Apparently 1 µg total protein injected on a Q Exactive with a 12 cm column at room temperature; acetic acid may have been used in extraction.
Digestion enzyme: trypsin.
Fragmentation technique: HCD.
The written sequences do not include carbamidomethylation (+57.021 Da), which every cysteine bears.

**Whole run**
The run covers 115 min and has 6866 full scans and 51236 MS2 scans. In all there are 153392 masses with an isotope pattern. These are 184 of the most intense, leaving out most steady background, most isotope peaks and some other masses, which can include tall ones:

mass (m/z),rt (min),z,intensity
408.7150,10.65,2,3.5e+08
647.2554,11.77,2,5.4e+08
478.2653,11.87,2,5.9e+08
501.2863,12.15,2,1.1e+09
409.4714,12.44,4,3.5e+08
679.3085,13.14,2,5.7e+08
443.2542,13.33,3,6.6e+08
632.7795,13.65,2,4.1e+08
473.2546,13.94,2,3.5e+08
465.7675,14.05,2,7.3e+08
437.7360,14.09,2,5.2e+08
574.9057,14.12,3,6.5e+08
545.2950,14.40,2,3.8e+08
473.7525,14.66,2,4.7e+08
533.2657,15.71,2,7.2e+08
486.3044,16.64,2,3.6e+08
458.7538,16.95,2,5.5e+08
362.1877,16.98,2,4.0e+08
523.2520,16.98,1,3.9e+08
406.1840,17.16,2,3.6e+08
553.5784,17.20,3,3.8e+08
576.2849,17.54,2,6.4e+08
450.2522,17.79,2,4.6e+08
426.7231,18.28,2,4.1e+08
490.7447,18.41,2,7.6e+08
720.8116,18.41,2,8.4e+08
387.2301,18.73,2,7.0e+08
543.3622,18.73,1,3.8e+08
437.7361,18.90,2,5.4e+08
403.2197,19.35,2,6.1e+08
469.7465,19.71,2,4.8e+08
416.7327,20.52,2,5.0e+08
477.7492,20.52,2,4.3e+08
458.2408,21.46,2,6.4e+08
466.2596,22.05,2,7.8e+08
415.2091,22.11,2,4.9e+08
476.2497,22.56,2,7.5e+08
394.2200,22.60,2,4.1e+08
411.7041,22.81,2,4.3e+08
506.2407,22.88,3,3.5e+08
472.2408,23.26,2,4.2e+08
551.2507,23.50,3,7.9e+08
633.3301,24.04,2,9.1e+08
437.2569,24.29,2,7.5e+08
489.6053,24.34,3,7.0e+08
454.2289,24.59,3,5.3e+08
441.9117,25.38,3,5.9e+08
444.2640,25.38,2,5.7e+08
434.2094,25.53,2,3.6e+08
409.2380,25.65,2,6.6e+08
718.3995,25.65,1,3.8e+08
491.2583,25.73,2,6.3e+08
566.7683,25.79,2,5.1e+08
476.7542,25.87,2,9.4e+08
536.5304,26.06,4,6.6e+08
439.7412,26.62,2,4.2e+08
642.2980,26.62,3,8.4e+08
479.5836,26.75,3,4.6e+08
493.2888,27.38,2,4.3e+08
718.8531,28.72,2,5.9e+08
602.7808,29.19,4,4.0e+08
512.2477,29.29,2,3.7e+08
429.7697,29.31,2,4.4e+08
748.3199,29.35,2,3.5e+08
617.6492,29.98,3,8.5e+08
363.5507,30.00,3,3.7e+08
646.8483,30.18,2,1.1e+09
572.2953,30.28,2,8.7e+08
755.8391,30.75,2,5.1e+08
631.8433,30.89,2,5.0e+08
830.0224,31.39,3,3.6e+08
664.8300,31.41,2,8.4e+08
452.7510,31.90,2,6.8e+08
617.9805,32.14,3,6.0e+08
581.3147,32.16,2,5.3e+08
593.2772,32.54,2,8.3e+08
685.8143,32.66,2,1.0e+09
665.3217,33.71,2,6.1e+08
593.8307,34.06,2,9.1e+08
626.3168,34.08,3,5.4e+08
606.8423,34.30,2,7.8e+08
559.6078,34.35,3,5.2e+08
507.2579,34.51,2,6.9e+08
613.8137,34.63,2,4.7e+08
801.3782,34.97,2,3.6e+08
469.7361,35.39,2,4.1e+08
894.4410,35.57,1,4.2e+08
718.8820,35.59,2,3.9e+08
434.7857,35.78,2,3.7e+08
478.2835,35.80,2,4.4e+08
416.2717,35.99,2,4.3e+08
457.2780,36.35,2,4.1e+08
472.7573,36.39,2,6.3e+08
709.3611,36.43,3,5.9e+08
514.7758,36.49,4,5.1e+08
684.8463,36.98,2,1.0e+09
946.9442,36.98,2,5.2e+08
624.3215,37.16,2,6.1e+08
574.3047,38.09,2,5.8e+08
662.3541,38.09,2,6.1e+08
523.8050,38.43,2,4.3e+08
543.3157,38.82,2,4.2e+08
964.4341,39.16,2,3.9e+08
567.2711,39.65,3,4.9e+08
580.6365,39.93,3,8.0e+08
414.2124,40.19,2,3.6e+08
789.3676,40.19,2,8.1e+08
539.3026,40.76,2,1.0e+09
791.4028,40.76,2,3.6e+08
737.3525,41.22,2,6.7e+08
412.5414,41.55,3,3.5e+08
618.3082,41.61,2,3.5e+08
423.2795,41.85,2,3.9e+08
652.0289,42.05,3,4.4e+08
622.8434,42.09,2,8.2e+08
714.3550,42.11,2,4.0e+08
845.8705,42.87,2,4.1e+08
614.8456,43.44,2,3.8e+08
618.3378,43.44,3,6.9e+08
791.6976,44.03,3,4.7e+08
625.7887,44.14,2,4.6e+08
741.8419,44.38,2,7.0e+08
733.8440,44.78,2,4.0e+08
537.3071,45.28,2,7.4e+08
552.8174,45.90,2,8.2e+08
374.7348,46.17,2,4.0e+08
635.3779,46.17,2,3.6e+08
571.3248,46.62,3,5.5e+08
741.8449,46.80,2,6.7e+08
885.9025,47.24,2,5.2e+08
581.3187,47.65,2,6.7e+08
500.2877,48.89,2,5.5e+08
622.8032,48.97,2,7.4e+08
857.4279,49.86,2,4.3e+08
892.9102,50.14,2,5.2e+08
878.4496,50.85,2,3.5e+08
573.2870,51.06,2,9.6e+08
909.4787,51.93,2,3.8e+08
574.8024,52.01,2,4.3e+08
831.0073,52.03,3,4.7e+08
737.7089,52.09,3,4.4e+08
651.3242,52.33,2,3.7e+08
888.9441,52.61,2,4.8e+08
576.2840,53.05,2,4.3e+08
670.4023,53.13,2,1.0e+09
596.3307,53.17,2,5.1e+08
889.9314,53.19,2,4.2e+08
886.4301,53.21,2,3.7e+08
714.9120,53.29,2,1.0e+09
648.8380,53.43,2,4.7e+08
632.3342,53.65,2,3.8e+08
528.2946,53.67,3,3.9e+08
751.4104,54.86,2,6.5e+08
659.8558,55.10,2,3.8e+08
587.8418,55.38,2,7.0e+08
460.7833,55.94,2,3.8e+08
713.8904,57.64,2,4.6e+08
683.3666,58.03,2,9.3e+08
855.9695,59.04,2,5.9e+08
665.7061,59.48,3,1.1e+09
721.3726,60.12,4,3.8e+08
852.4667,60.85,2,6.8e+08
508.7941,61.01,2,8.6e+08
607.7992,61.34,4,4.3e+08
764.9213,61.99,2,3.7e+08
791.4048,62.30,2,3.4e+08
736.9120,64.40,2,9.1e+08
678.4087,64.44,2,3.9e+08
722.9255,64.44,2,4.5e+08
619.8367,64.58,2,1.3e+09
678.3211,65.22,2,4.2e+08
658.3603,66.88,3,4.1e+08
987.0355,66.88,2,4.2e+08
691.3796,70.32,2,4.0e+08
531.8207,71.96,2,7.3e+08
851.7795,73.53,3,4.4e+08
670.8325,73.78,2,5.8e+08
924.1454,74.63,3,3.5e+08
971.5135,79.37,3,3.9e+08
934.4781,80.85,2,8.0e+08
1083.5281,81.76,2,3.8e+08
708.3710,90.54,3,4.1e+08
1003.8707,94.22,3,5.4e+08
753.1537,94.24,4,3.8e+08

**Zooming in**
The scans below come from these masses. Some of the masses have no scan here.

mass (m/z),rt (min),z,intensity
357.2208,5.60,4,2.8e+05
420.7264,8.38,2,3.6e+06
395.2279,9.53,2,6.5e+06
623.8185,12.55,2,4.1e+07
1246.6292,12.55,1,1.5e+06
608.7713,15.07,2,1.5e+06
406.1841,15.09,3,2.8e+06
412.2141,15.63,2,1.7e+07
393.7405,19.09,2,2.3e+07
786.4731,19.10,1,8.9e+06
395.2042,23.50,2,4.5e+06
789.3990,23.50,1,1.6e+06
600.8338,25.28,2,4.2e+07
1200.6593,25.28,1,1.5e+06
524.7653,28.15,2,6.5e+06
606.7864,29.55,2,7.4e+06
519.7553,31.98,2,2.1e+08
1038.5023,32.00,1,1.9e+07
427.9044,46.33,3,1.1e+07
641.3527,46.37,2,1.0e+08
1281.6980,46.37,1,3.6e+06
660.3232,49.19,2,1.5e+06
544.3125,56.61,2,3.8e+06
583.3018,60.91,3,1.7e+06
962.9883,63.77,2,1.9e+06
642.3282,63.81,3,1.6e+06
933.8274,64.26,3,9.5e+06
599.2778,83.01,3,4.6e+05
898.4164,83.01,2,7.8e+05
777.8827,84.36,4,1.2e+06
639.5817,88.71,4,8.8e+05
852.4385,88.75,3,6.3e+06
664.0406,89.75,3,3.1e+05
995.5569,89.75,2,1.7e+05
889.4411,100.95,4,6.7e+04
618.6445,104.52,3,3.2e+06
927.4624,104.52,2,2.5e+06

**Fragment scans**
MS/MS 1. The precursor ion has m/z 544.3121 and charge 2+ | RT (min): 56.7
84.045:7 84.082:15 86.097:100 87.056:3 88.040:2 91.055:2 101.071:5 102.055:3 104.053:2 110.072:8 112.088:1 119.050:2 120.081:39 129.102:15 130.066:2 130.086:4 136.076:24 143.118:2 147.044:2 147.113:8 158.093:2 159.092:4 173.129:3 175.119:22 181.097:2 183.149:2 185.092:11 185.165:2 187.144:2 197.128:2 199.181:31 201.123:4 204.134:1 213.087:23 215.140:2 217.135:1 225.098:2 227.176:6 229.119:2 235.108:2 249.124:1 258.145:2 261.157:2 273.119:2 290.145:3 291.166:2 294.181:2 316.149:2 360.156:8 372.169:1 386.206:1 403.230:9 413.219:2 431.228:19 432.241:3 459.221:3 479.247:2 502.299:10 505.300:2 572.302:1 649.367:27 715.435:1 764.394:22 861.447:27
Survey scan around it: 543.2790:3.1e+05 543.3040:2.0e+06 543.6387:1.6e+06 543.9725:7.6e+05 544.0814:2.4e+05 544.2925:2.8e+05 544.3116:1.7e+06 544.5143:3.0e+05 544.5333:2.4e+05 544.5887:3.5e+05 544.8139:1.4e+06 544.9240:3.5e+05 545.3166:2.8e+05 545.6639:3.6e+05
Suggested sequence: LLPDFVIDR
Reliability: 99%
Ion assignments: 175.12 y1, 290.15 y2, 403.23 y3, 502.30 y4, 649.37 y5, 764.39 y6, 861.45 y7, 431.23 y7^2, 227.18 b2, 158.09 y1-17, 273.12 y2-17, 386.21 y3-17, 199.18 a2, 185.09 internal-PD-28, 201.12 internal-ID-28, 213.09 internal-PD, 229.12 internal-ID, 360.16 internal-PDF, 459.22 internal-PDFV, 86.10 immonium L/I, 88.04 immonium D, 112.09 immonium R-17, 120.08 immonium F

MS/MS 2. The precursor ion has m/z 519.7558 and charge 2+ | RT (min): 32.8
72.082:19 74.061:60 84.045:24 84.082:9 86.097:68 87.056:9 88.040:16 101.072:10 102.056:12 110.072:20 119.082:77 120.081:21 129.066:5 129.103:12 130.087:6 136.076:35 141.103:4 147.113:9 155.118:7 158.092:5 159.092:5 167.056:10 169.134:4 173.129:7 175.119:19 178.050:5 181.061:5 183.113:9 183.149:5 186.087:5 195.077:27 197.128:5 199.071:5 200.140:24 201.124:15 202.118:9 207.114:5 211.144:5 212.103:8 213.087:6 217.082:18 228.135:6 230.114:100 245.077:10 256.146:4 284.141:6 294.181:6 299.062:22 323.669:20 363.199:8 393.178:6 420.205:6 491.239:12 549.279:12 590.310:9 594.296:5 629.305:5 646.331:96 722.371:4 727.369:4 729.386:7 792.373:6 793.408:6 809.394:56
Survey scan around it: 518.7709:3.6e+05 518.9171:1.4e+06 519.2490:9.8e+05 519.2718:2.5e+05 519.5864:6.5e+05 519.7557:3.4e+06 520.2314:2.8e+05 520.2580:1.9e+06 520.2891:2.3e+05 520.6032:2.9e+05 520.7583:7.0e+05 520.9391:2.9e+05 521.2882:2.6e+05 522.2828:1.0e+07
Suggested sequence: TQYPWTSR
Reliability: 99%
Ion assignments: 175.12 y1, 363.20 y3, 549.28 y4, 646.33 y5, 323.67 y5^2, 809.39 y6, 230.11 b2, 393.18 b3, 158.09 y1-17, 629.31 y5-17, 792.37 y6-17, 212.10 b2-18, 213.09 b2-17, 74.06 a1, 202.12 a2, 256.15 internal-PW-28, 284.14 internal-PW, 84.05 immonium Q-17, 101.07 immonium Q, 136.08 immonium Y, 159.09 immonium W

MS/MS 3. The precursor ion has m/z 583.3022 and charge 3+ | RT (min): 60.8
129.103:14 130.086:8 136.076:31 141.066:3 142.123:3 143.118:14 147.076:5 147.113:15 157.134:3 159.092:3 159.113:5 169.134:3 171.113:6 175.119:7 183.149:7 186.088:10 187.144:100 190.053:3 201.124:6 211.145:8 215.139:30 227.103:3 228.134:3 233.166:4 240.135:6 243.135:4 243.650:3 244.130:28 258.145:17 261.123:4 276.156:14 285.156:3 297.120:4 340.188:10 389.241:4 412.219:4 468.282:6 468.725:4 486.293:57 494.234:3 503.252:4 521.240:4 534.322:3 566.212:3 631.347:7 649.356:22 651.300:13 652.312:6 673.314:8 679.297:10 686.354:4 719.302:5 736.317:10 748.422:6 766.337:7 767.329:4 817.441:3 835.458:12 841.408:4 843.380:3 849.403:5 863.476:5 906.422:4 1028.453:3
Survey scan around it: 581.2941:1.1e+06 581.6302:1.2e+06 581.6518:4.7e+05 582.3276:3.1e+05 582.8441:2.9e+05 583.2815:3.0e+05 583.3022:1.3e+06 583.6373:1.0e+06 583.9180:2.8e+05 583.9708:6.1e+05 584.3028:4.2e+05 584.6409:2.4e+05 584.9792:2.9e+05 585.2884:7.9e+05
Suggested sequence: unidentified

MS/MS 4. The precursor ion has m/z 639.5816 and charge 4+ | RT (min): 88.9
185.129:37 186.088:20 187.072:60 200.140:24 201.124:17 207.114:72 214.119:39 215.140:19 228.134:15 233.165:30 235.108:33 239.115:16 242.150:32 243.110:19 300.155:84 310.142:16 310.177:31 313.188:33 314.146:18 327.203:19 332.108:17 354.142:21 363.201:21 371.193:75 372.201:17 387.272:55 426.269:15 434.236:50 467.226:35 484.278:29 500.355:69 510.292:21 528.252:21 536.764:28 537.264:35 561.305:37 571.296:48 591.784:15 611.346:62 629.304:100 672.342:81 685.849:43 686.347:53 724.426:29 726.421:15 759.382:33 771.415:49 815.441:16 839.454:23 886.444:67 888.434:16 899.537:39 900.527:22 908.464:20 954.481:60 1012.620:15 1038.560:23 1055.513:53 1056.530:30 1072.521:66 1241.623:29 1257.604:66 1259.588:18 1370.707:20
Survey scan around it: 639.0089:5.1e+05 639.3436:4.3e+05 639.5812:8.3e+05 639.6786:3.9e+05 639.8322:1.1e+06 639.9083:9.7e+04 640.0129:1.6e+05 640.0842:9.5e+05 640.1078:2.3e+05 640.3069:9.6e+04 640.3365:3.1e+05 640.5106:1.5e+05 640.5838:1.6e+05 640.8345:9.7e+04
Suggested sequence: DALALQIANQFIGQWDVTHATSR
Reliability: 99%
Ion assignments: 363.20 y3, 434.24 y4, 571.30 y5, 672.34 y6, 771.42 y7, 886.44 y8, 1072.52 y9, 536.76 y9^2, 1257.60 y11, 629.30 y11^2, 685.85 y12^2, 759.38 y13^2, 187.07 b2, 300.16 b3, 371.19 b4, 484.28 b5, 1038.56 b10, 528.25 y9-17^2, 591.78 y10-18^2, 185.13 internal-AL, 186.09 internal-AN, 201.12 internal-VT, 239.12 internal-TH, 242.15 internal-LQ, 243.11 internal-NQ, 313.19 internal-ALQ, 314.15 internal-ANQ, 426.27 internal-LALQ, 537.26 y9^2 isotope, 686.35 y12^2 isotope
Likely interfering peptide: SFVNLLSVTDDITSLYK, charge 3, m/z 639.01; its peaks: 235.11 b2, 310.18 y2, 510.29 y4, 561.31 b5, 611.35 y5, 724.43 y6, 839.45 y7, 954.48 y8, 1241.62 y11

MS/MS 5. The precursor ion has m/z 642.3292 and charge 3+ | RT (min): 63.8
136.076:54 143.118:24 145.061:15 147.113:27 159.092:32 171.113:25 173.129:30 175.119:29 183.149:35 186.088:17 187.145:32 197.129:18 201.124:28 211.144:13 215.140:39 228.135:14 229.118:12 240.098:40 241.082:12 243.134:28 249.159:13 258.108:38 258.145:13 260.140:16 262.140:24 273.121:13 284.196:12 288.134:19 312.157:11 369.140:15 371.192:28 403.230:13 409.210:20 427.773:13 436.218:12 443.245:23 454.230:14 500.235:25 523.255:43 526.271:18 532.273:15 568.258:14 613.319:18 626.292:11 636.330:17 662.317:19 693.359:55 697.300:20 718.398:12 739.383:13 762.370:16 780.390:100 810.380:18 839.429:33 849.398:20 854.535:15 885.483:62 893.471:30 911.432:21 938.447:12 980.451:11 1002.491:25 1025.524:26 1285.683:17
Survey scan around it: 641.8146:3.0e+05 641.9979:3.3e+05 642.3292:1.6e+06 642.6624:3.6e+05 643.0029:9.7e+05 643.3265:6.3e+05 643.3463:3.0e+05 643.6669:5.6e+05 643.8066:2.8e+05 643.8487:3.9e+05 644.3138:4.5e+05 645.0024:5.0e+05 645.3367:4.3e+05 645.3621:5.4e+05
Suggested sequence: IEQELFSGQLSGINFDK
Reliability: 99%
Ion assignments: 147.11 y1, 262.14 y2, 409.21 y3, 523.26 y4, 636.33 y5, 693.36 y6, 780.39 y7, 893.47 y8, 243.13 b2, 371.19 b3, 500.24 b4, 613.32 b5, 762.37 y7-18, 215.14 a2, 258.15 internal-LSG, 273.12 internal-SGQ

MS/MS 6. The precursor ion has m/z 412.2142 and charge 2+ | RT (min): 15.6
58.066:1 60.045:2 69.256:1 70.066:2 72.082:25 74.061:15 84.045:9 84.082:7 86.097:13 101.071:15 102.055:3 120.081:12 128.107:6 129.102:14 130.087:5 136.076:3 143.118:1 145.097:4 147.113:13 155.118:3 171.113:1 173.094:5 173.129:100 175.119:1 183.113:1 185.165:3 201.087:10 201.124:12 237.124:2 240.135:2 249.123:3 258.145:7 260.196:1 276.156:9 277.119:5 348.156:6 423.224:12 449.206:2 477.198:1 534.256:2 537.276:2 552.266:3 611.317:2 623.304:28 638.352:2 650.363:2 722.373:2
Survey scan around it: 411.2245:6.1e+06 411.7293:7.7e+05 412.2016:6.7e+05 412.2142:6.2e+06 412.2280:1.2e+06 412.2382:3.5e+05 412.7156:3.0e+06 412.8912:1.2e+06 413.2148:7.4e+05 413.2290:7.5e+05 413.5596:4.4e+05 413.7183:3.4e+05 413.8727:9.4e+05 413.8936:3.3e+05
Suggested sequence: TVAEFEK
Reliability: 99%
Ion assignments: 147.11 y1, 276.16 y2, 423.22 y3, 552.27 y4, 623.30 y5, 722.37 y6, 201.12 b2, 129.10 y1-18, 130.09 y1-17, 258.15 y2-18, 534.26 y4-18, 183.11 b2-18, 74.06 a1, 173.13 a2, 143.12 internal-VA-28, 171.11 internal-VA, 173.09 internal-AE-28, 201.09 internal-AE, 249.12 internal-EF-28, 277.12 internal-EF, 348.16 internal-AEF, 477.20 internal-AEFE, 72.08 immonium V, 84.05 immonium E-18, 84.08 immonium K-17, 102.06 immonium E, 120.08 immonium F

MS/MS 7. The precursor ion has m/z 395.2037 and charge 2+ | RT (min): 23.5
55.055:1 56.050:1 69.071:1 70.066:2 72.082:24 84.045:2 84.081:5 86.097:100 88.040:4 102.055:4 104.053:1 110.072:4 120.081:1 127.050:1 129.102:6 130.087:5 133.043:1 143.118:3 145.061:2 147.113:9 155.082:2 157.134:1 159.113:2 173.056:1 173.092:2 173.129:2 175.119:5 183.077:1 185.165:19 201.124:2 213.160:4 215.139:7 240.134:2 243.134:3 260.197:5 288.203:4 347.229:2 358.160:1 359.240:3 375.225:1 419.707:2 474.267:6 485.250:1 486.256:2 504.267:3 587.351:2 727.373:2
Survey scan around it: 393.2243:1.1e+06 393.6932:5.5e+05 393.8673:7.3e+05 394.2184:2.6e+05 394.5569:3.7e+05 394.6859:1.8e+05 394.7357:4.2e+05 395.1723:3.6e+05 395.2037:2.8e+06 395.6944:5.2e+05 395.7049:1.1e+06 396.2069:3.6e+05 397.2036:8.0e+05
Suggested sequence: DGLEDIK
Reliability: 99%
Ion assignments: 147.11 y1, 260.20 y2, 375.23 y3, 504.27 y4, 173.06 b2, 129.10 y1-18, 130.09 y1-17, 486.26 y4-18, 88.04 a1, 145.06 a2, 215.14 internal-LE-28, 243.13 internal-LE, 358.16 internal-LED, 84.05 immonium E-18, 84.08 immonium K-17, 86.10 immonium L/I, 102.06 immonium E

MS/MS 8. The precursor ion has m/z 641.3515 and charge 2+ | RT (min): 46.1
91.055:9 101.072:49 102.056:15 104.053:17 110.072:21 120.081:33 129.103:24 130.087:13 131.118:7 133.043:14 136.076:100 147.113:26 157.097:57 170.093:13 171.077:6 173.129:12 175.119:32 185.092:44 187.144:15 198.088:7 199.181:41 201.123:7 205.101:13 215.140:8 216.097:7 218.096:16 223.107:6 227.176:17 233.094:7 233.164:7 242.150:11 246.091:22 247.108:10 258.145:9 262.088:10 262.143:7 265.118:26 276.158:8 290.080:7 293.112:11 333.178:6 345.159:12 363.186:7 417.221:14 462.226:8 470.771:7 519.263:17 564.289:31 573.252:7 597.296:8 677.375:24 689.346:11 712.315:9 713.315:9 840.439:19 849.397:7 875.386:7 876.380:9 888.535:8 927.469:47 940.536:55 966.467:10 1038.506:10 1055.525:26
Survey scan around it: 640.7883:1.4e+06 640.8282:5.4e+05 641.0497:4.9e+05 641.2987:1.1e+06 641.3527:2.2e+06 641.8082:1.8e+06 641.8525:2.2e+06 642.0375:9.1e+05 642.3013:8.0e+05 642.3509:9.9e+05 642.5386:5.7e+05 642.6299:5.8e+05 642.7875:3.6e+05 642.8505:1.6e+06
Suggested sequence: ILQSYLFNQR
Reliability: 99%
Ion assignments: 175.12 y1, 417.22 y3, 564.29 y4, 677.38 y5, 840.44 y6, 927.47 y7, 1055.53 y8, 227.18 b2, 1038.51 y8-17, 519.26 y8-18^2, 199.18 a2, 101.07 immonium Q, 120.08 immonium F, 136.08 immonium Y

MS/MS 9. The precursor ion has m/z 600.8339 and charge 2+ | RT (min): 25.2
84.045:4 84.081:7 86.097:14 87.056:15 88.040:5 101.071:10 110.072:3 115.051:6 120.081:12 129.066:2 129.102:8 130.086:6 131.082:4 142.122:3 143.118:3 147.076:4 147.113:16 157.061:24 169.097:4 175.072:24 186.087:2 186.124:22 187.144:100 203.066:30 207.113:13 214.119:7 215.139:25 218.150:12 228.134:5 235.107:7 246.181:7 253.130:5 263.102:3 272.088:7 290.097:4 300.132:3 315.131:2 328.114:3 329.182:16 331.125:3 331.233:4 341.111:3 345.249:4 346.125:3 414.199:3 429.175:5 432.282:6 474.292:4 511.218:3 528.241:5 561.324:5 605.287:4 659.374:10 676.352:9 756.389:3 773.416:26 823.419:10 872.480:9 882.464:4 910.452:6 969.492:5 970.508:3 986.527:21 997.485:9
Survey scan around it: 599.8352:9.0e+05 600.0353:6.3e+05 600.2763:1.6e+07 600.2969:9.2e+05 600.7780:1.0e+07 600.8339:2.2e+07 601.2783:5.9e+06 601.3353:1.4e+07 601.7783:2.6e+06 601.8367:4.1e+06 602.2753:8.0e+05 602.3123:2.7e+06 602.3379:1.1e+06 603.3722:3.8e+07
Suggested sequence: TLNVNGQEVVK
Reliability: 99%
Ion assignments: 147.11 y1, 246.18 y2, 345.25 y3, 474.29 y4, 659.37 y6, 773.42 y7, 872.48 y8, 986.53 y9, 215.14 b2, 329.18 b3, 129.10 y1-18, 130.09 y1-17, 756.39 y7-17, 969.49 y9-17, 187.14 a2, 186.09 internal-GQ, 186.12 internal-NV-28, 214.12 internal-NV, 228.13 internal-LN, 300.13 internal-NGQ, 315.13 internal-GQE, 414.20 internal-GQEV, 429.18 internal-NGQE, 84.05 immonium E-18, 84.08 immonium K-17, 86.10 immonium L/I, 87.06 immonium N, 101.07 immonium Q

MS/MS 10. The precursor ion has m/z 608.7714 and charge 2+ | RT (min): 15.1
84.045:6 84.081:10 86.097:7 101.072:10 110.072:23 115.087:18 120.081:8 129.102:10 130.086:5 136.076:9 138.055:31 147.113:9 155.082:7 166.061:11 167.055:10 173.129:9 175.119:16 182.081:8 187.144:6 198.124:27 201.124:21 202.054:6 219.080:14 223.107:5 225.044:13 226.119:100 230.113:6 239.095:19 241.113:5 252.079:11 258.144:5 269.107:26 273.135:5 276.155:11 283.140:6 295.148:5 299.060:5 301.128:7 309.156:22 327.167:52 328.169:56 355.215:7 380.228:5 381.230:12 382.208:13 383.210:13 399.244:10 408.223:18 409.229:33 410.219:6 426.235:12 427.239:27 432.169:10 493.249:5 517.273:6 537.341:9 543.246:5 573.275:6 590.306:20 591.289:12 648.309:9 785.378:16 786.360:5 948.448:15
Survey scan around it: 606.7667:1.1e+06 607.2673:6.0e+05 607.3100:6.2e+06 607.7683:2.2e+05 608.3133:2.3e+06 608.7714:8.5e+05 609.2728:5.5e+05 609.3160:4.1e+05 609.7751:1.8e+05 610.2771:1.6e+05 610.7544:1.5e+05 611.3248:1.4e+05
Suggested sequence: MHYHMINDR
Reliability: 99%
Ion assignments: 175.12 y1, 517.27 y4, 648.31 y5, 785.38 y6, 948.45 y7, 543.25 y8^2, 269.11 b2, 432.17 b3, 241.11 a2, 86.10 immonium L/I, 110.07 immonium H, 136.08 immonium Y

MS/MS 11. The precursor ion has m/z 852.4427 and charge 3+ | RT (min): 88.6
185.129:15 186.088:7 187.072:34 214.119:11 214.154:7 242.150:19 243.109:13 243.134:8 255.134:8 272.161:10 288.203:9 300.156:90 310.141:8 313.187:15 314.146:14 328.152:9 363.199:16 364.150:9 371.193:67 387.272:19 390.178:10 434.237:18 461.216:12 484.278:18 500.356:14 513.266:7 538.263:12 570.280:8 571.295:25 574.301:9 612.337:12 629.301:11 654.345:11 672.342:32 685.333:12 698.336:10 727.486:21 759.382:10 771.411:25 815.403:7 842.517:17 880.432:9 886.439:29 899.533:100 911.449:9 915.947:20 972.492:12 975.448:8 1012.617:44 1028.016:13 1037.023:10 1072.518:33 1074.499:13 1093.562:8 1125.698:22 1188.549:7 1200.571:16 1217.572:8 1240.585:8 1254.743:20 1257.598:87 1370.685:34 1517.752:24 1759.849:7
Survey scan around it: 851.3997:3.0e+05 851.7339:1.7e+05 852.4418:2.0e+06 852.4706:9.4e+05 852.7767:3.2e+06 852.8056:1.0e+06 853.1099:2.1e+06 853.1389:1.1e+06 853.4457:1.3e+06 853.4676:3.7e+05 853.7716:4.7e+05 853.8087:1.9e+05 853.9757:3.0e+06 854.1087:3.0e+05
The same neutral mass as scan 4, in a different charge state and at about the same time. Recurring here: that scan's y5, y6, y7, y8, y9, y11, y11^2 and y13^2.
Suggested sequence: DALALQIANQFIGQWDVTHATSR
Reliability: 99%
Ion assignments: 363.20 y3, 434.24 y4, 571.30 y5, 672.34 y6, 771.41 y7, 886.44 y8, 1072.52 y9, 1200.57 y10, 1257.60 y11, 629.30 y11^2, 1370.69 y12, 1517.75 y13, 759.38 y13^2, 1759.85 y15, 880.43 y15^2, 915.95 y16^2, 972.49 y17^2, 187.07 b2, 300.16 b3, 371.19 b4, 484.28 b5, 612.34 b6, 1028.02 y18-17^2, 272.16 a3, 185.13 internal-AL, 186.09 internal-AN, 214.15 internal-LQ-28, 242.15 internal-LQ, 243.11 internal-NQ, 313.19 internal-ALQ, 314.15 internal-ANQ, 390.18 internal-NQF, 461.22 internal-ANQF
Likely interfering peptide: VNPTELEQYNIEILGDNLIVIR, charge 3, m/z 852.47; its peaks: 214.12 b2, 288.20 y2, 387.27 y3, 500.36 y4, 654.35 b6, 727.49 y6, 899.53 y8, 911.45 b8, 1012.62 y9, 1125.70 y10, 1188.55 b10, 1254.74 y11

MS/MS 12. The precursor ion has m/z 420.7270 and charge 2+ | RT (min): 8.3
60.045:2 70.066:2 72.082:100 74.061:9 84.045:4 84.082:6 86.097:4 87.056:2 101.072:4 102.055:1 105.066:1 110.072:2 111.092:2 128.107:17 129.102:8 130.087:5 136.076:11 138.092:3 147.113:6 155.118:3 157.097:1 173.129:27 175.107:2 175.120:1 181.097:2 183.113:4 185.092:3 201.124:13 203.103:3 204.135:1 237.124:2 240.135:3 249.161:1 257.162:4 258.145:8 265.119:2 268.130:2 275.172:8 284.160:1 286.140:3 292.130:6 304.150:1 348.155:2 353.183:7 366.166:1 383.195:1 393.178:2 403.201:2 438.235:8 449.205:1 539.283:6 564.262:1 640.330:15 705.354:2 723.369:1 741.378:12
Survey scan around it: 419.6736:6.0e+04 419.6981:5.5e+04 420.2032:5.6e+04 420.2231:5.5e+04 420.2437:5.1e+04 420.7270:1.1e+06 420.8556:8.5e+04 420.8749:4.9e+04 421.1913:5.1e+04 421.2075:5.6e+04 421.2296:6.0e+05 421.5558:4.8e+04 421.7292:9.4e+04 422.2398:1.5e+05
Suggested sequence: VTTTYQK
Reliability: 99%
Ion assignments: 147.11 y1, 275.17 y2, 438.24 y3, 539.28 y4, 640.33 y5, 741.38 y6, 201.12 b2, 129.10 y1-18, 130.09 y1-17, 257.16 y2-18, 258.15 y2-17, 723.37 y6-18, 183.11 b2-18, 284.16 b3-18, 173.13 a2, 175.11 internal-TT-28, 185.09 internal-TT-18, 203.10 internal-TT, 237.12 internal-TY-28, 265.12 internal-TY, 286.14 internal-TTT-18, 292.13 internal-YQ, 304.15 internal-TTT, 348.16 internal-TTY-18, 366.17 internal-TTY, 393.18 internal-TYQ, 72.08 immonium V, 74.06 immonium T, 84.05 immonium Q-17, 84.08 immonium K-17, 101.07 immonium Q, 136.08 immonium Y

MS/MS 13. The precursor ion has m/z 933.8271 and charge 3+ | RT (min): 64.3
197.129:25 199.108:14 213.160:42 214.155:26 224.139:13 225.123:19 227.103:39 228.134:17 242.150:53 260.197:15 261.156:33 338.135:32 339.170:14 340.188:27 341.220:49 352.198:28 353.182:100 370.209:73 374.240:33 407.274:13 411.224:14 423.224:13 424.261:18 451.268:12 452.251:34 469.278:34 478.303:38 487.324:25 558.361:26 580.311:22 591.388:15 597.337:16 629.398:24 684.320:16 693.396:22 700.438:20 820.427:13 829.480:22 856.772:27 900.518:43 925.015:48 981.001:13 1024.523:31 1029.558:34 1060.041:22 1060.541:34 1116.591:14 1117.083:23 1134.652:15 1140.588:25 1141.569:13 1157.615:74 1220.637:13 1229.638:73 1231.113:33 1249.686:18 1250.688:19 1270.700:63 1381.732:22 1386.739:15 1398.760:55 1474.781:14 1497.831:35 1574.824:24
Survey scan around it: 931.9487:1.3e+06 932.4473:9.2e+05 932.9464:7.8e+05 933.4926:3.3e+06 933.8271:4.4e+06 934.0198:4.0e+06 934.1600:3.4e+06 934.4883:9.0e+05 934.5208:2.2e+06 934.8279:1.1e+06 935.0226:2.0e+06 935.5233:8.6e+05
Suggested sequence: VIQPELASADTVTSHDASTNGLIAFIK isolated at M+1
Reliability: 99%
Ion assignments: 260.20 y2, 478.30 y4, 591.39 y5, 1134.65 y11, 1249.69 y12, 1386.74 y13, 1574.82 y15, 981.00 y19^2, 1060.04 y21^2, 1116.59 y22^2, 1229.64 y24^2, 213.16 b2, 341.22 b3, 1024.52 b10, 1220.64 y24-18^2, 340.19 internal-PEL, 411.22 internal-PELA, 1060.54 y21^2 isotope, 1250.69 y12 isotope

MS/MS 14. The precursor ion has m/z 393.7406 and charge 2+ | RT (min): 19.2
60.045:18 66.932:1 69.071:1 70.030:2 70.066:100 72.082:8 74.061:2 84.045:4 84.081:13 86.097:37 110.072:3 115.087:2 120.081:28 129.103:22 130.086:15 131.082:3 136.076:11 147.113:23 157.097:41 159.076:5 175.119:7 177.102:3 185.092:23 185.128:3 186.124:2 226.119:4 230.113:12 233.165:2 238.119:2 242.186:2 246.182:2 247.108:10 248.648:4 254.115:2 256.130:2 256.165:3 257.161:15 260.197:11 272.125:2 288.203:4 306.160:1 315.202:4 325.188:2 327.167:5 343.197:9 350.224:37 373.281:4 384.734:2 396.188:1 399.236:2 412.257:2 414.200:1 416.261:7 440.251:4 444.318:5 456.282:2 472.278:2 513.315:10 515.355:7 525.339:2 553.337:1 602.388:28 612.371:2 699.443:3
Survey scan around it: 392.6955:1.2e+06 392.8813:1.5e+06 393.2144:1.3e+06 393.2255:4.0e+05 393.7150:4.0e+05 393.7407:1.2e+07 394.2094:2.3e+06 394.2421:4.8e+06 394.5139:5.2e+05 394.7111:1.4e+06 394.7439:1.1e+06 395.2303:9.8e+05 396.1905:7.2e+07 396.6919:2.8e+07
Suggested sequence: SPSAALLK
Reliability: 99%
Ion assignments: 147.11 y1, 260.20 y2, 373.28 y3, 444.32 y4, 515.36 y5, 602.39 y6, 699.44 y7, 350.22 y7^2, 185.09 b2, 272.13 b3, 414.20 b5, 129.10 y1-18, 130.09 y1-17, 242.19 y2-18, 254.12 b3-18, 396.19 b5-18, 60.05 a1, 157.10 a2, 384.73 precursor-18^2, 131.08 internal-SA-28, 159.08 internal-SA, 185.13 internal-AL, 230.11 internal-SAA, 238.12 internal-PSA-18, 256.13 internal-PSA, 256.17 internal-AAL, 327.17 internal-PSAA, 343.20 internal-SAAL, 440.25 internal-PSAAL, 553.34 internal-PSAALL, 70.07 immonium P, 84.08 immonium K-17, 86.10 immonium L/I

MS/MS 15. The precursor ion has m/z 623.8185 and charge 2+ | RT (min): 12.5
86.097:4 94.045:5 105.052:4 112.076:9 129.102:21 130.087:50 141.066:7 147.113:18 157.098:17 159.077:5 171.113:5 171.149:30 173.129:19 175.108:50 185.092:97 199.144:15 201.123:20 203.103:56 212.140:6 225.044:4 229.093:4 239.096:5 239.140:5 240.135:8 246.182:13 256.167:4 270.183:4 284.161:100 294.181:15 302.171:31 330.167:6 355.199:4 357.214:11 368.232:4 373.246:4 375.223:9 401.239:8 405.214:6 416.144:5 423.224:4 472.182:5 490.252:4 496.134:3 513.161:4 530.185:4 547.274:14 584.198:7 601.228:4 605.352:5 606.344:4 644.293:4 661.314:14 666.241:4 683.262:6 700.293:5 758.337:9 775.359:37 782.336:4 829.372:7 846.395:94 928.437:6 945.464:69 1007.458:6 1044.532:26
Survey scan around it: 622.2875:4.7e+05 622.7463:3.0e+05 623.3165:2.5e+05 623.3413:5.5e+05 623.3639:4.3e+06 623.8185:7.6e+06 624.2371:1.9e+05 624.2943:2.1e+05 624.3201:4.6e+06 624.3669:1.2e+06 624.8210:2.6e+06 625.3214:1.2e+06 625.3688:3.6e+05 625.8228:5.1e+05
Suggested sequence: TTVVANNGDEVK
Reliability: 99%
Ion assignments: 147.11 y1, 246.18 y2, 375.22 y3, 490.25 y4, 547.27 y5, 661.31 y6, 775.36 y7, 846.40 y8, 945.46 y9, 1044.53 y10, 203.10 b2, 302.17 b3, 401.24 b4, 129.10 y1-18, 130.09 y1-17, 357.21 y3-18, 644.29 y6-17, 758.34 y7-17, 829.37 y8-17, 928.44 y9-17, 185.09 b2-18, 284.16 b3-18, 175.11 a2, 373.25 a4, 171.11 internal-VA, 171.15 internal-VV-28, 173.13 internal-TV-28, 199.14 internal-VV, 201.12 internal-TV, 229.09 internal-NN, 270.18 internal-VVA, 416.14 internal-NGDE

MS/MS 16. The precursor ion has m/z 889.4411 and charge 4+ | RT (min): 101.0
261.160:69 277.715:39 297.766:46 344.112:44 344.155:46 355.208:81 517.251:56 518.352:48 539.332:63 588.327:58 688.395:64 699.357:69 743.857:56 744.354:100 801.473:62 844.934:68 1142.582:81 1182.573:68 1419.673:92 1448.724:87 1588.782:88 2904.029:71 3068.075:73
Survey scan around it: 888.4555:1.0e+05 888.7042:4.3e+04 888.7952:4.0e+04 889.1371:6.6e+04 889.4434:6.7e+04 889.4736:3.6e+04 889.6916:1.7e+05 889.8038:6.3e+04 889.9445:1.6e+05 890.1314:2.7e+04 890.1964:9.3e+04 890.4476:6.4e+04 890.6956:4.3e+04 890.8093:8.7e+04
Suggested sequence: none found

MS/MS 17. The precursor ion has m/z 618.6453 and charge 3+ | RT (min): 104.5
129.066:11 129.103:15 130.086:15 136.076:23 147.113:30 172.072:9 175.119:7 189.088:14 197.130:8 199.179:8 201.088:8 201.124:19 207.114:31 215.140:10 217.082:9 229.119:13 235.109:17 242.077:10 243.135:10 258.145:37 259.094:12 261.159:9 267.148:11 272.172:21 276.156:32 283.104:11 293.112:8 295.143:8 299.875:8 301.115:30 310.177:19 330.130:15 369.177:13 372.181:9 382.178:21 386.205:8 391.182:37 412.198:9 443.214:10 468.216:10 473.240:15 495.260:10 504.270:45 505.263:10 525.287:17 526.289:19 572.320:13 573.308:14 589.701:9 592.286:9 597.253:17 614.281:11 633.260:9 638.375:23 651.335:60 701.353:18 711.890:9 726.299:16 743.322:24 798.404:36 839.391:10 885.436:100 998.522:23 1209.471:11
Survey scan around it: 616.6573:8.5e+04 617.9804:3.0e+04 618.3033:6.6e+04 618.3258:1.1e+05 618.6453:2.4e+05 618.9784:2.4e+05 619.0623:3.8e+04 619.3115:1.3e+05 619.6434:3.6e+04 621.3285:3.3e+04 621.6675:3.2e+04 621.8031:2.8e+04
Suggested sequence: NGELAEELLSFFLDEK
Reliability: 99%
Ion assignments: 147.11 y1, 276.16 y2, 391.18 y3, 504.27 y4, 651.34 y5, 798.40 y6, 885.44 y7, 998.52 y8, 172.07 b2, 301.12 b3, 614.28 b6, 743.32 b7, 129.10 y1-18, 130.09 y1-17, 258.15 y2-18, 283.10 b3-18, 597.25 b6-17, 726.30 b7-17, 201.09 internal-AE, 201.12 internal-LS, 207.11 internal-SF-28, 215.14 internal-EL-28, 229.12 internal-LD, 235.11 internal-SF, 243.14 internal-EL, 259.09 internal-EE, 261.16 internal-FL, 267.15 internal-FF-28, 295.14 internal-FF, 330.13 internal-AEE, 382.18 internal-SFF, 443.21 internal-ELAE, 495.26 internal-LSFF

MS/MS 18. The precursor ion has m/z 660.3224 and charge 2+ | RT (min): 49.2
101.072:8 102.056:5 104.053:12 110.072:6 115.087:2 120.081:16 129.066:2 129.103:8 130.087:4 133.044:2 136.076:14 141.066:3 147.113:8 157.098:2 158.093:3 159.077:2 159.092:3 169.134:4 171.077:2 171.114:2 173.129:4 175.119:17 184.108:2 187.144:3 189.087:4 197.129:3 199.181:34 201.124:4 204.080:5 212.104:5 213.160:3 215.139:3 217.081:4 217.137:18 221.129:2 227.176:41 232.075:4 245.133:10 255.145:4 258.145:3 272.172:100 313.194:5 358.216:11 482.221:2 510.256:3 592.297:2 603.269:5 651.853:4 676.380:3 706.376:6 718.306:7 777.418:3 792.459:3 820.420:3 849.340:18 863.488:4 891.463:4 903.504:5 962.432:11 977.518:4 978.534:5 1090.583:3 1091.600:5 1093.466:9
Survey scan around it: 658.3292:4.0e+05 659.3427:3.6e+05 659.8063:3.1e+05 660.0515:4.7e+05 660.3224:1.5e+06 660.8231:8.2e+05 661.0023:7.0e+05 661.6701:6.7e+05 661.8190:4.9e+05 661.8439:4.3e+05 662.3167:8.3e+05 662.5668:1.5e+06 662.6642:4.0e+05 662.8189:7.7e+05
Suggested sequence: LLMIMDSEDPR
Reliability: 99%
Ion assignments: 175.12 y1, 272.17 y2, 603.27 y5, 718.31 y6, 849.34 y7, 962.43 y8, 1093.47 y9, 227.18 b2, 358.22 b3, 158.09 y1-17, 255.15 y2-17, 199.18 a2, 189.09 internal-SE-28, 217.08 internal-SE, 217.14 internal-LM-28, 245.13 internal-LM, 102.06 immonium E, 104.05 immonium M
Likely interfering peptide: KSEITFNAQLEQSTEQK, charge 3, m/z 661.00; its peaks: 147.11 y1, 592.30 y5, 706.38 b6, 820.42 b7, 891.46 b8

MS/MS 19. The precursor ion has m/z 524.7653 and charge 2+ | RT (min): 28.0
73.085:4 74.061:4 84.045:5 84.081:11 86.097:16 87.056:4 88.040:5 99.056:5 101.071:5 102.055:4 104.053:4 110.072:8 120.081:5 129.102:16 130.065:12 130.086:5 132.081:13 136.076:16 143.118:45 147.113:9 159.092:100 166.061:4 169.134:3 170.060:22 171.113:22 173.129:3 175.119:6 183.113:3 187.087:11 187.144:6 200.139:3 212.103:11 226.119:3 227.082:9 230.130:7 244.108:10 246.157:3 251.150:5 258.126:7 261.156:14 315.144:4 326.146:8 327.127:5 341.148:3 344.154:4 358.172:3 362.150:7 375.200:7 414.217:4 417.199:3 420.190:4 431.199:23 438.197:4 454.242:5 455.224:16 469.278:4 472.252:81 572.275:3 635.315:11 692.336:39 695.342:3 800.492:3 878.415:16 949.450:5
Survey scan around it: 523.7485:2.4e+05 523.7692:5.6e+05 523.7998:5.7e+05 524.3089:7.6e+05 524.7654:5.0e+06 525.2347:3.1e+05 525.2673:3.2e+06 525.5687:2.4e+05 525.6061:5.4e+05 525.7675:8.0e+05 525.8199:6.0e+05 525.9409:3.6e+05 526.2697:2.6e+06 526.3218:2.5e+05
Suggested sequence: VAWGYPNNK
Reliability: 99%
Ion assignments: 147.11 y1, 261.16 y2, 375.20 y3, 472.25 y4, 635.32 y5, 692.34 y6, 878.42 y7, 949.45 y8, 171.11 b2, 414.22 b4, 129.10 y1-18, 130.09 y1-17, 358.17 y3-17, 454.24 y4-18, 455.22 y4-17, 431.20 y7-17^2, 143.12 a2, 212.10 internal-PN, 230.13 internal-AW-28, 244.11 internal-WG, 258.13 internal-AW, 315.14 internal-AWG, 326.15 internal-PNN, 84.08 immonium K-17, 87.06 immonium N, 136.08 immonium Y, 159.09 immonium W

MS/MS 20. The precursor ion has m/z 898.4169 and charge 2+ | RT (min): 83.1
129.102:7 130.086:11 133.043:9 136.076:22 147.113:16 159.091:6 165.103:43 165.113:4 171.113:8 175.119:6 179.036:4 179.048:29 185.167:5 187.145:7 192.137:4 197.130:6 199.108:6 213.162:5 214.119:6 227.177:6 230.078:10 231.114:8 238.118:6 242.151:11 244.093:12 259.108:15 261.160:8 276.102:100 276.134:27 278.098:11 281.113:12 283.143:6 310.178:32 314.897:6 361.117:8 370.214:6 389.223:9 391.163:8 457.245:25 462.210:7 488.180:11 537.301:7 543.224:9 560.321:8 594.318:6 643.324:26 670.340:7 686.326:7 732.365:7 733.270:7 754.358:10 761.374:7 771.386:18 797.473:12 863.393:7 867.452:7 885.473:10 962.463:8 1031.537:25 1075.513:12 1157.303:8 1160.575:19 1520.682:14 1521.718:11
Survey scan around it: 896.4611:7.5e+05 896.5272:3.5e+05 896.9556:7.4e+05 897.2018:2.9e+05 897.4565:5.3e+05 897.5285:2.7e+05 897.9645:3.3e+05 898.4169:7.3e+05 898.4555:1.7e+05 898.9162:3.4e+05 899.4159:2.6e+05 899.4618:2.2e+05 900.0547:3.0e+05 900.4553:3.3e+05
Suggested sequence: FQDNMEFLQWFYK
Reliability: 99%
Ion assignments: 147.11 y1, 310.18 y2, 457.25 y3, 643.32 y4, 771.39 y5, 1031.54 y7, 1160.58 y8, 1520.68 y11, 276.13 b2, 391.16 b3, 129.10 y1-18, 130.09 y1-17, 754.36 y5-17, 867.45 y6-17, 259.11 b2-17, 488.18 b4-17, 361.12 internal-DNM, 136.08 immonium Y, 159.09 immonium W

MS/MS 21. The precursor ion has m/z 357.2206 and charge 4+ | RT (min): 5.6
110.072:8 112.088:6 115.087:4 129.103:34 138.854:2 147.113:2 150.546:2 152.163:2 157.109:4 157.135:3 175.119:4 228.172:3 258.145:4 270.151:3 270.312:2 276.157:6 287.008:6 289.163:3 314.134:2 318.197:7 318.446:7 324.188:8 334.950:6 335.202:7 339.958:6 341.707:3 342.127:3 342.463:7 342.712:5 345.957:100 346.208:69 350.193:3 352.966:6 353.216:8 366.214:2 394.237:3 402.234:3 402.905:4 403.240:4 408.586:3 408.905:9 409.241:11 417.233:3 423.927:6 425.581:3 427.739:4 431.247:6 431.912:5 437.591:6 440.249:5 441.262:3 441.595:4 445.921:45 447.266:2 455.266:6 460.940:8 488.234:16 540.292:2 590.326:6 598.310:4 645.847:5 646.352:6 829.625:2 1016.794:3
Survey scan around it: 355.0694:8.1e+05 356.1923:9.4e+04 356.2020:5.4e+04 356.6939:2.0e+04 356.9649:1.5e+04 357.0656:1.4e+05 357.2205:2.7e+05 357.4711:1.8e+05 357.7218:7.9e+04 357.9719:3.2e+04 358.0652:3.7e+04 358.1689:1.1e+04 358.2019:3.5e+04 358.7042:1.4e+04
Suggested sequence: no peptide assigned

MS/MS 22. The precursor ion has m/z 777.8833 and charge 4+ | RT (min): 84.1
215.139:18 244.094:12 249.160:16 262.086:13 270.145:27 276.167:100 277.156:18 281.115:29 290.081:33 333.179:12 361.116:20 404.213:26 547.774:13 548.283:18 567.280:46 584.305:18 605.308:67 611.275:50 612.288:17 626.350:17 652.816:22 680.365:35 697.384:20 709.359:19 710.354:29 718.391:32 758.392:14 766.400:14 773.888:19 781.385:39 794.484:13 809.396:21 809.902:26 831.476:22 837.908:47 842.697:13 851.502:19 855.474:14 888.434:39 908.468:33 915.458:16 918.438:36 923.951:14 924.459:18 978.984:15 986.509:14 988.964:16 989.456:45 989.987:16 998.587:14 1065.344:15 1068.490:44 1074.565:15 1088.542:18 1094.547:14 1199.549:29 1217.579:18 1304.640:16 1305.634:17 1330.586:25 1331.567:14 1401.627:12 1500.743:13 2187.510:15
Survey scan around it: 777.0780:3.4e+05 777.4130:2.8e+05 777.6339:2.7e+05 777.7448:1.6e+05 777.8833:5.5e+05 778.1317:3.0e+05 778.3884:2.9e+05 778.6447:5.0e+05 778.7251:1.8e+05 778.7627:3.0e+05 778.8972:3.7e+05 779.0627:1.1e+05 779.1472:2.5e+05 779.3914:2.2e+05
Suggested sequence: ISSINSISAVCEATGAEISEVAHAVGYDTR isolated at M+1
Reliability: 99%
Ion assignments: 276.17 y2, 611.28 y5, 710.35 y6, 781.39 y7, 918.44 y8, 1088.54 y10, 1217.58 y11, 1304.64 y12, 652.82 y12^2, 709.36 y13^2, 773.89 y14^2, 809.40 y15^2, 837.91 y16^2, 888.43 y17^2, 923.95 y18^2, 1068.49 y20^2, 270.15 b3-18, 584.31 b6-18, 697.38 b7-18, 361.12 internal-CEA, 809.90 y15^2 isotope, 924.46 y18^2 isotope, 1305.63 y12 isotope

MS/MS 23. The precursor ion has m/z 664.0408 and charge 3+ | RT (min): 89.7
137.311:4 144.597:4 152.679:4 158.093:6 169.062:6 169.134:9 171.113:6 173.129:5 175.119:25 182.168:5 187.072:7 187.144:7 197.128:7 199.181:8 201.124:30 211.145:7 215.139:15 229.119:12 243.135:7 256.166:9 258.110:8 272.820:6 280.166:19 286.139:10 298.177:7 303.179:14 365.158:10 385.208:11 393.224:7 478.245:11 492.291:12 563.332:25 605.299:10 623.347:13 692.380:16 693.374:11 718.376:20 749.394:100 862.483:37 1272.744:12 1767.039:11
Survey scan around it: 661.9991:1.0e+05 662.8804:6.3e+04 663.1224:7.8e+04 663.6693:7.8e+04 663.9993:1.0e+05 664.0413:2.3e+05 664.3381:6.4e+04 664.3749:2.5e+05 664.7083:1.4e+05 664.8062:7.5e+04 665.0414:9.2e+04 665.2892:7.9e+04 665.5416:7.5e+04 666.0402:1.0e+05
Suggested sequence: AALEYGLPVTLIGEAVFAR
Reliability: 99%
Ion assignments: 175.12 y1, 393.22 y3, 492.29 y4, 563.33 y5, 692.38 y6, 749.39 y7, 862.48 y8, 1272.74 y12, 256.17 b3, 385.21 b4, 605.30 b6, 718.38 b7, 158.09 y1-17, 169.06 internal-GE-18, 169.13 internal-PV-28, 171.11 internal-GL, 173.13 internal-VT-28, 187.07 internal-GE, 187.14 internal-TL-28, 197.13 internal-PV, 201.12 internal-VT, 211.15 internal-LP, 215.14 internal-TL, 243.14 internal-LE, 258.11 internal-GEA, 280.17 internal-PVT-18, 298.18 internal-PVT

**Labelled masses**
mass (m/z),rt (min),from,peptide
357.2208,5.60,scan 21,unknown
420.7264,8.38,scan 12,VTTTYQK
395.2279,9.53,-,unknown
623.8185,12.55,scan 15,TTVVANNGDEVK
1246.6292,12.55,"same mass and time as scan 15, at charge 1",TTVVANNGDEVK
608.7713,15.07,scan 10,MHYHMINDR
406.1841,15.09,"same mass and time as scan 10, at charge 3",MHYHMINDR
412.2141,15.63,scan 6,TVAEFEK
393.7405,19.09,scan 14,SPSAALLK
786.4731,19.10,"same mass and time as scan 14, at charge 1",SPSAALLK
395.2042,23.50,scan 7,DGLEDIK
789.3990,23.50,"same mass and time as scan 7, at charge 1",DGLEDIK
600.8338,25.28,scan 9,TLNVNGQEVVK
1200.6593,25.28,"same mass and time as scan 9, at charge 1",TLNVNGQEVVK
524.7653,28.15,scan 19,VAWGYPNNK
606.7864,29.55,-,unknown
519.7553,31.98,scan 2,TQYPWTSR
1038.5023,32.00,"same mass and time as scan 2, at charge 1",TQYPWTSR
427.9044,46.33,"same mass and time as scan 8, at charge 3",ILQSYLFNQR
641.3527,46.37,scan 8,ILQSYLFNQR
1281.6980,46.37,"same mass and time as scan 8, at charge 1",ILQSYLFNQR
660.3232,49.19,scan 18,LLMIMDSEDPR
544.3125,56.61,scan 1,LLPDFVIDR
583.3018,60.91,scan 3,unknown
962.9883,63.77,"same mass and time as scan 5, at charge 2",IEQELFSGQLSGINFDK
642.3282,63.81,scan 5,IEQELFSGQLSGINFDK
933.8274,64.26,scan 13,VIQPELASADTVTSHDASTNGLIAFIK isolated at M+1
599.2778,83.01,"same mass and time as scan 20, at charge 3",FQDNMEFLQWFYK
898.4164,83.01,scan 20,FQDNMEFLQWFYK
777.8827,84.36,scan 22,ISSINSISAVCEATGAEISEVAHAVGYDTR isolated at M+1
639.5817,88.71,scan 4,DALALQIANQFIGQWDVTHATSR
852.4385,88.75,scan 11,DALALQIANQFIGQWDVTHATSR
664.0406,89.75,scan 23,AALEYGLPVTLIGEAVFAR
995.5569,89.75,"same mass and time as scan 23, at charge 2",AALEYGLPVTLIGEAVFAR
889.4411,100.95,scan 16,unknown
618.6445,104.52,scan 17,NGELAEELLSFFLDEK
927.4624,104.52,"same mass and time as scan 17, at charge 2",NGELAEELLSFFLDEK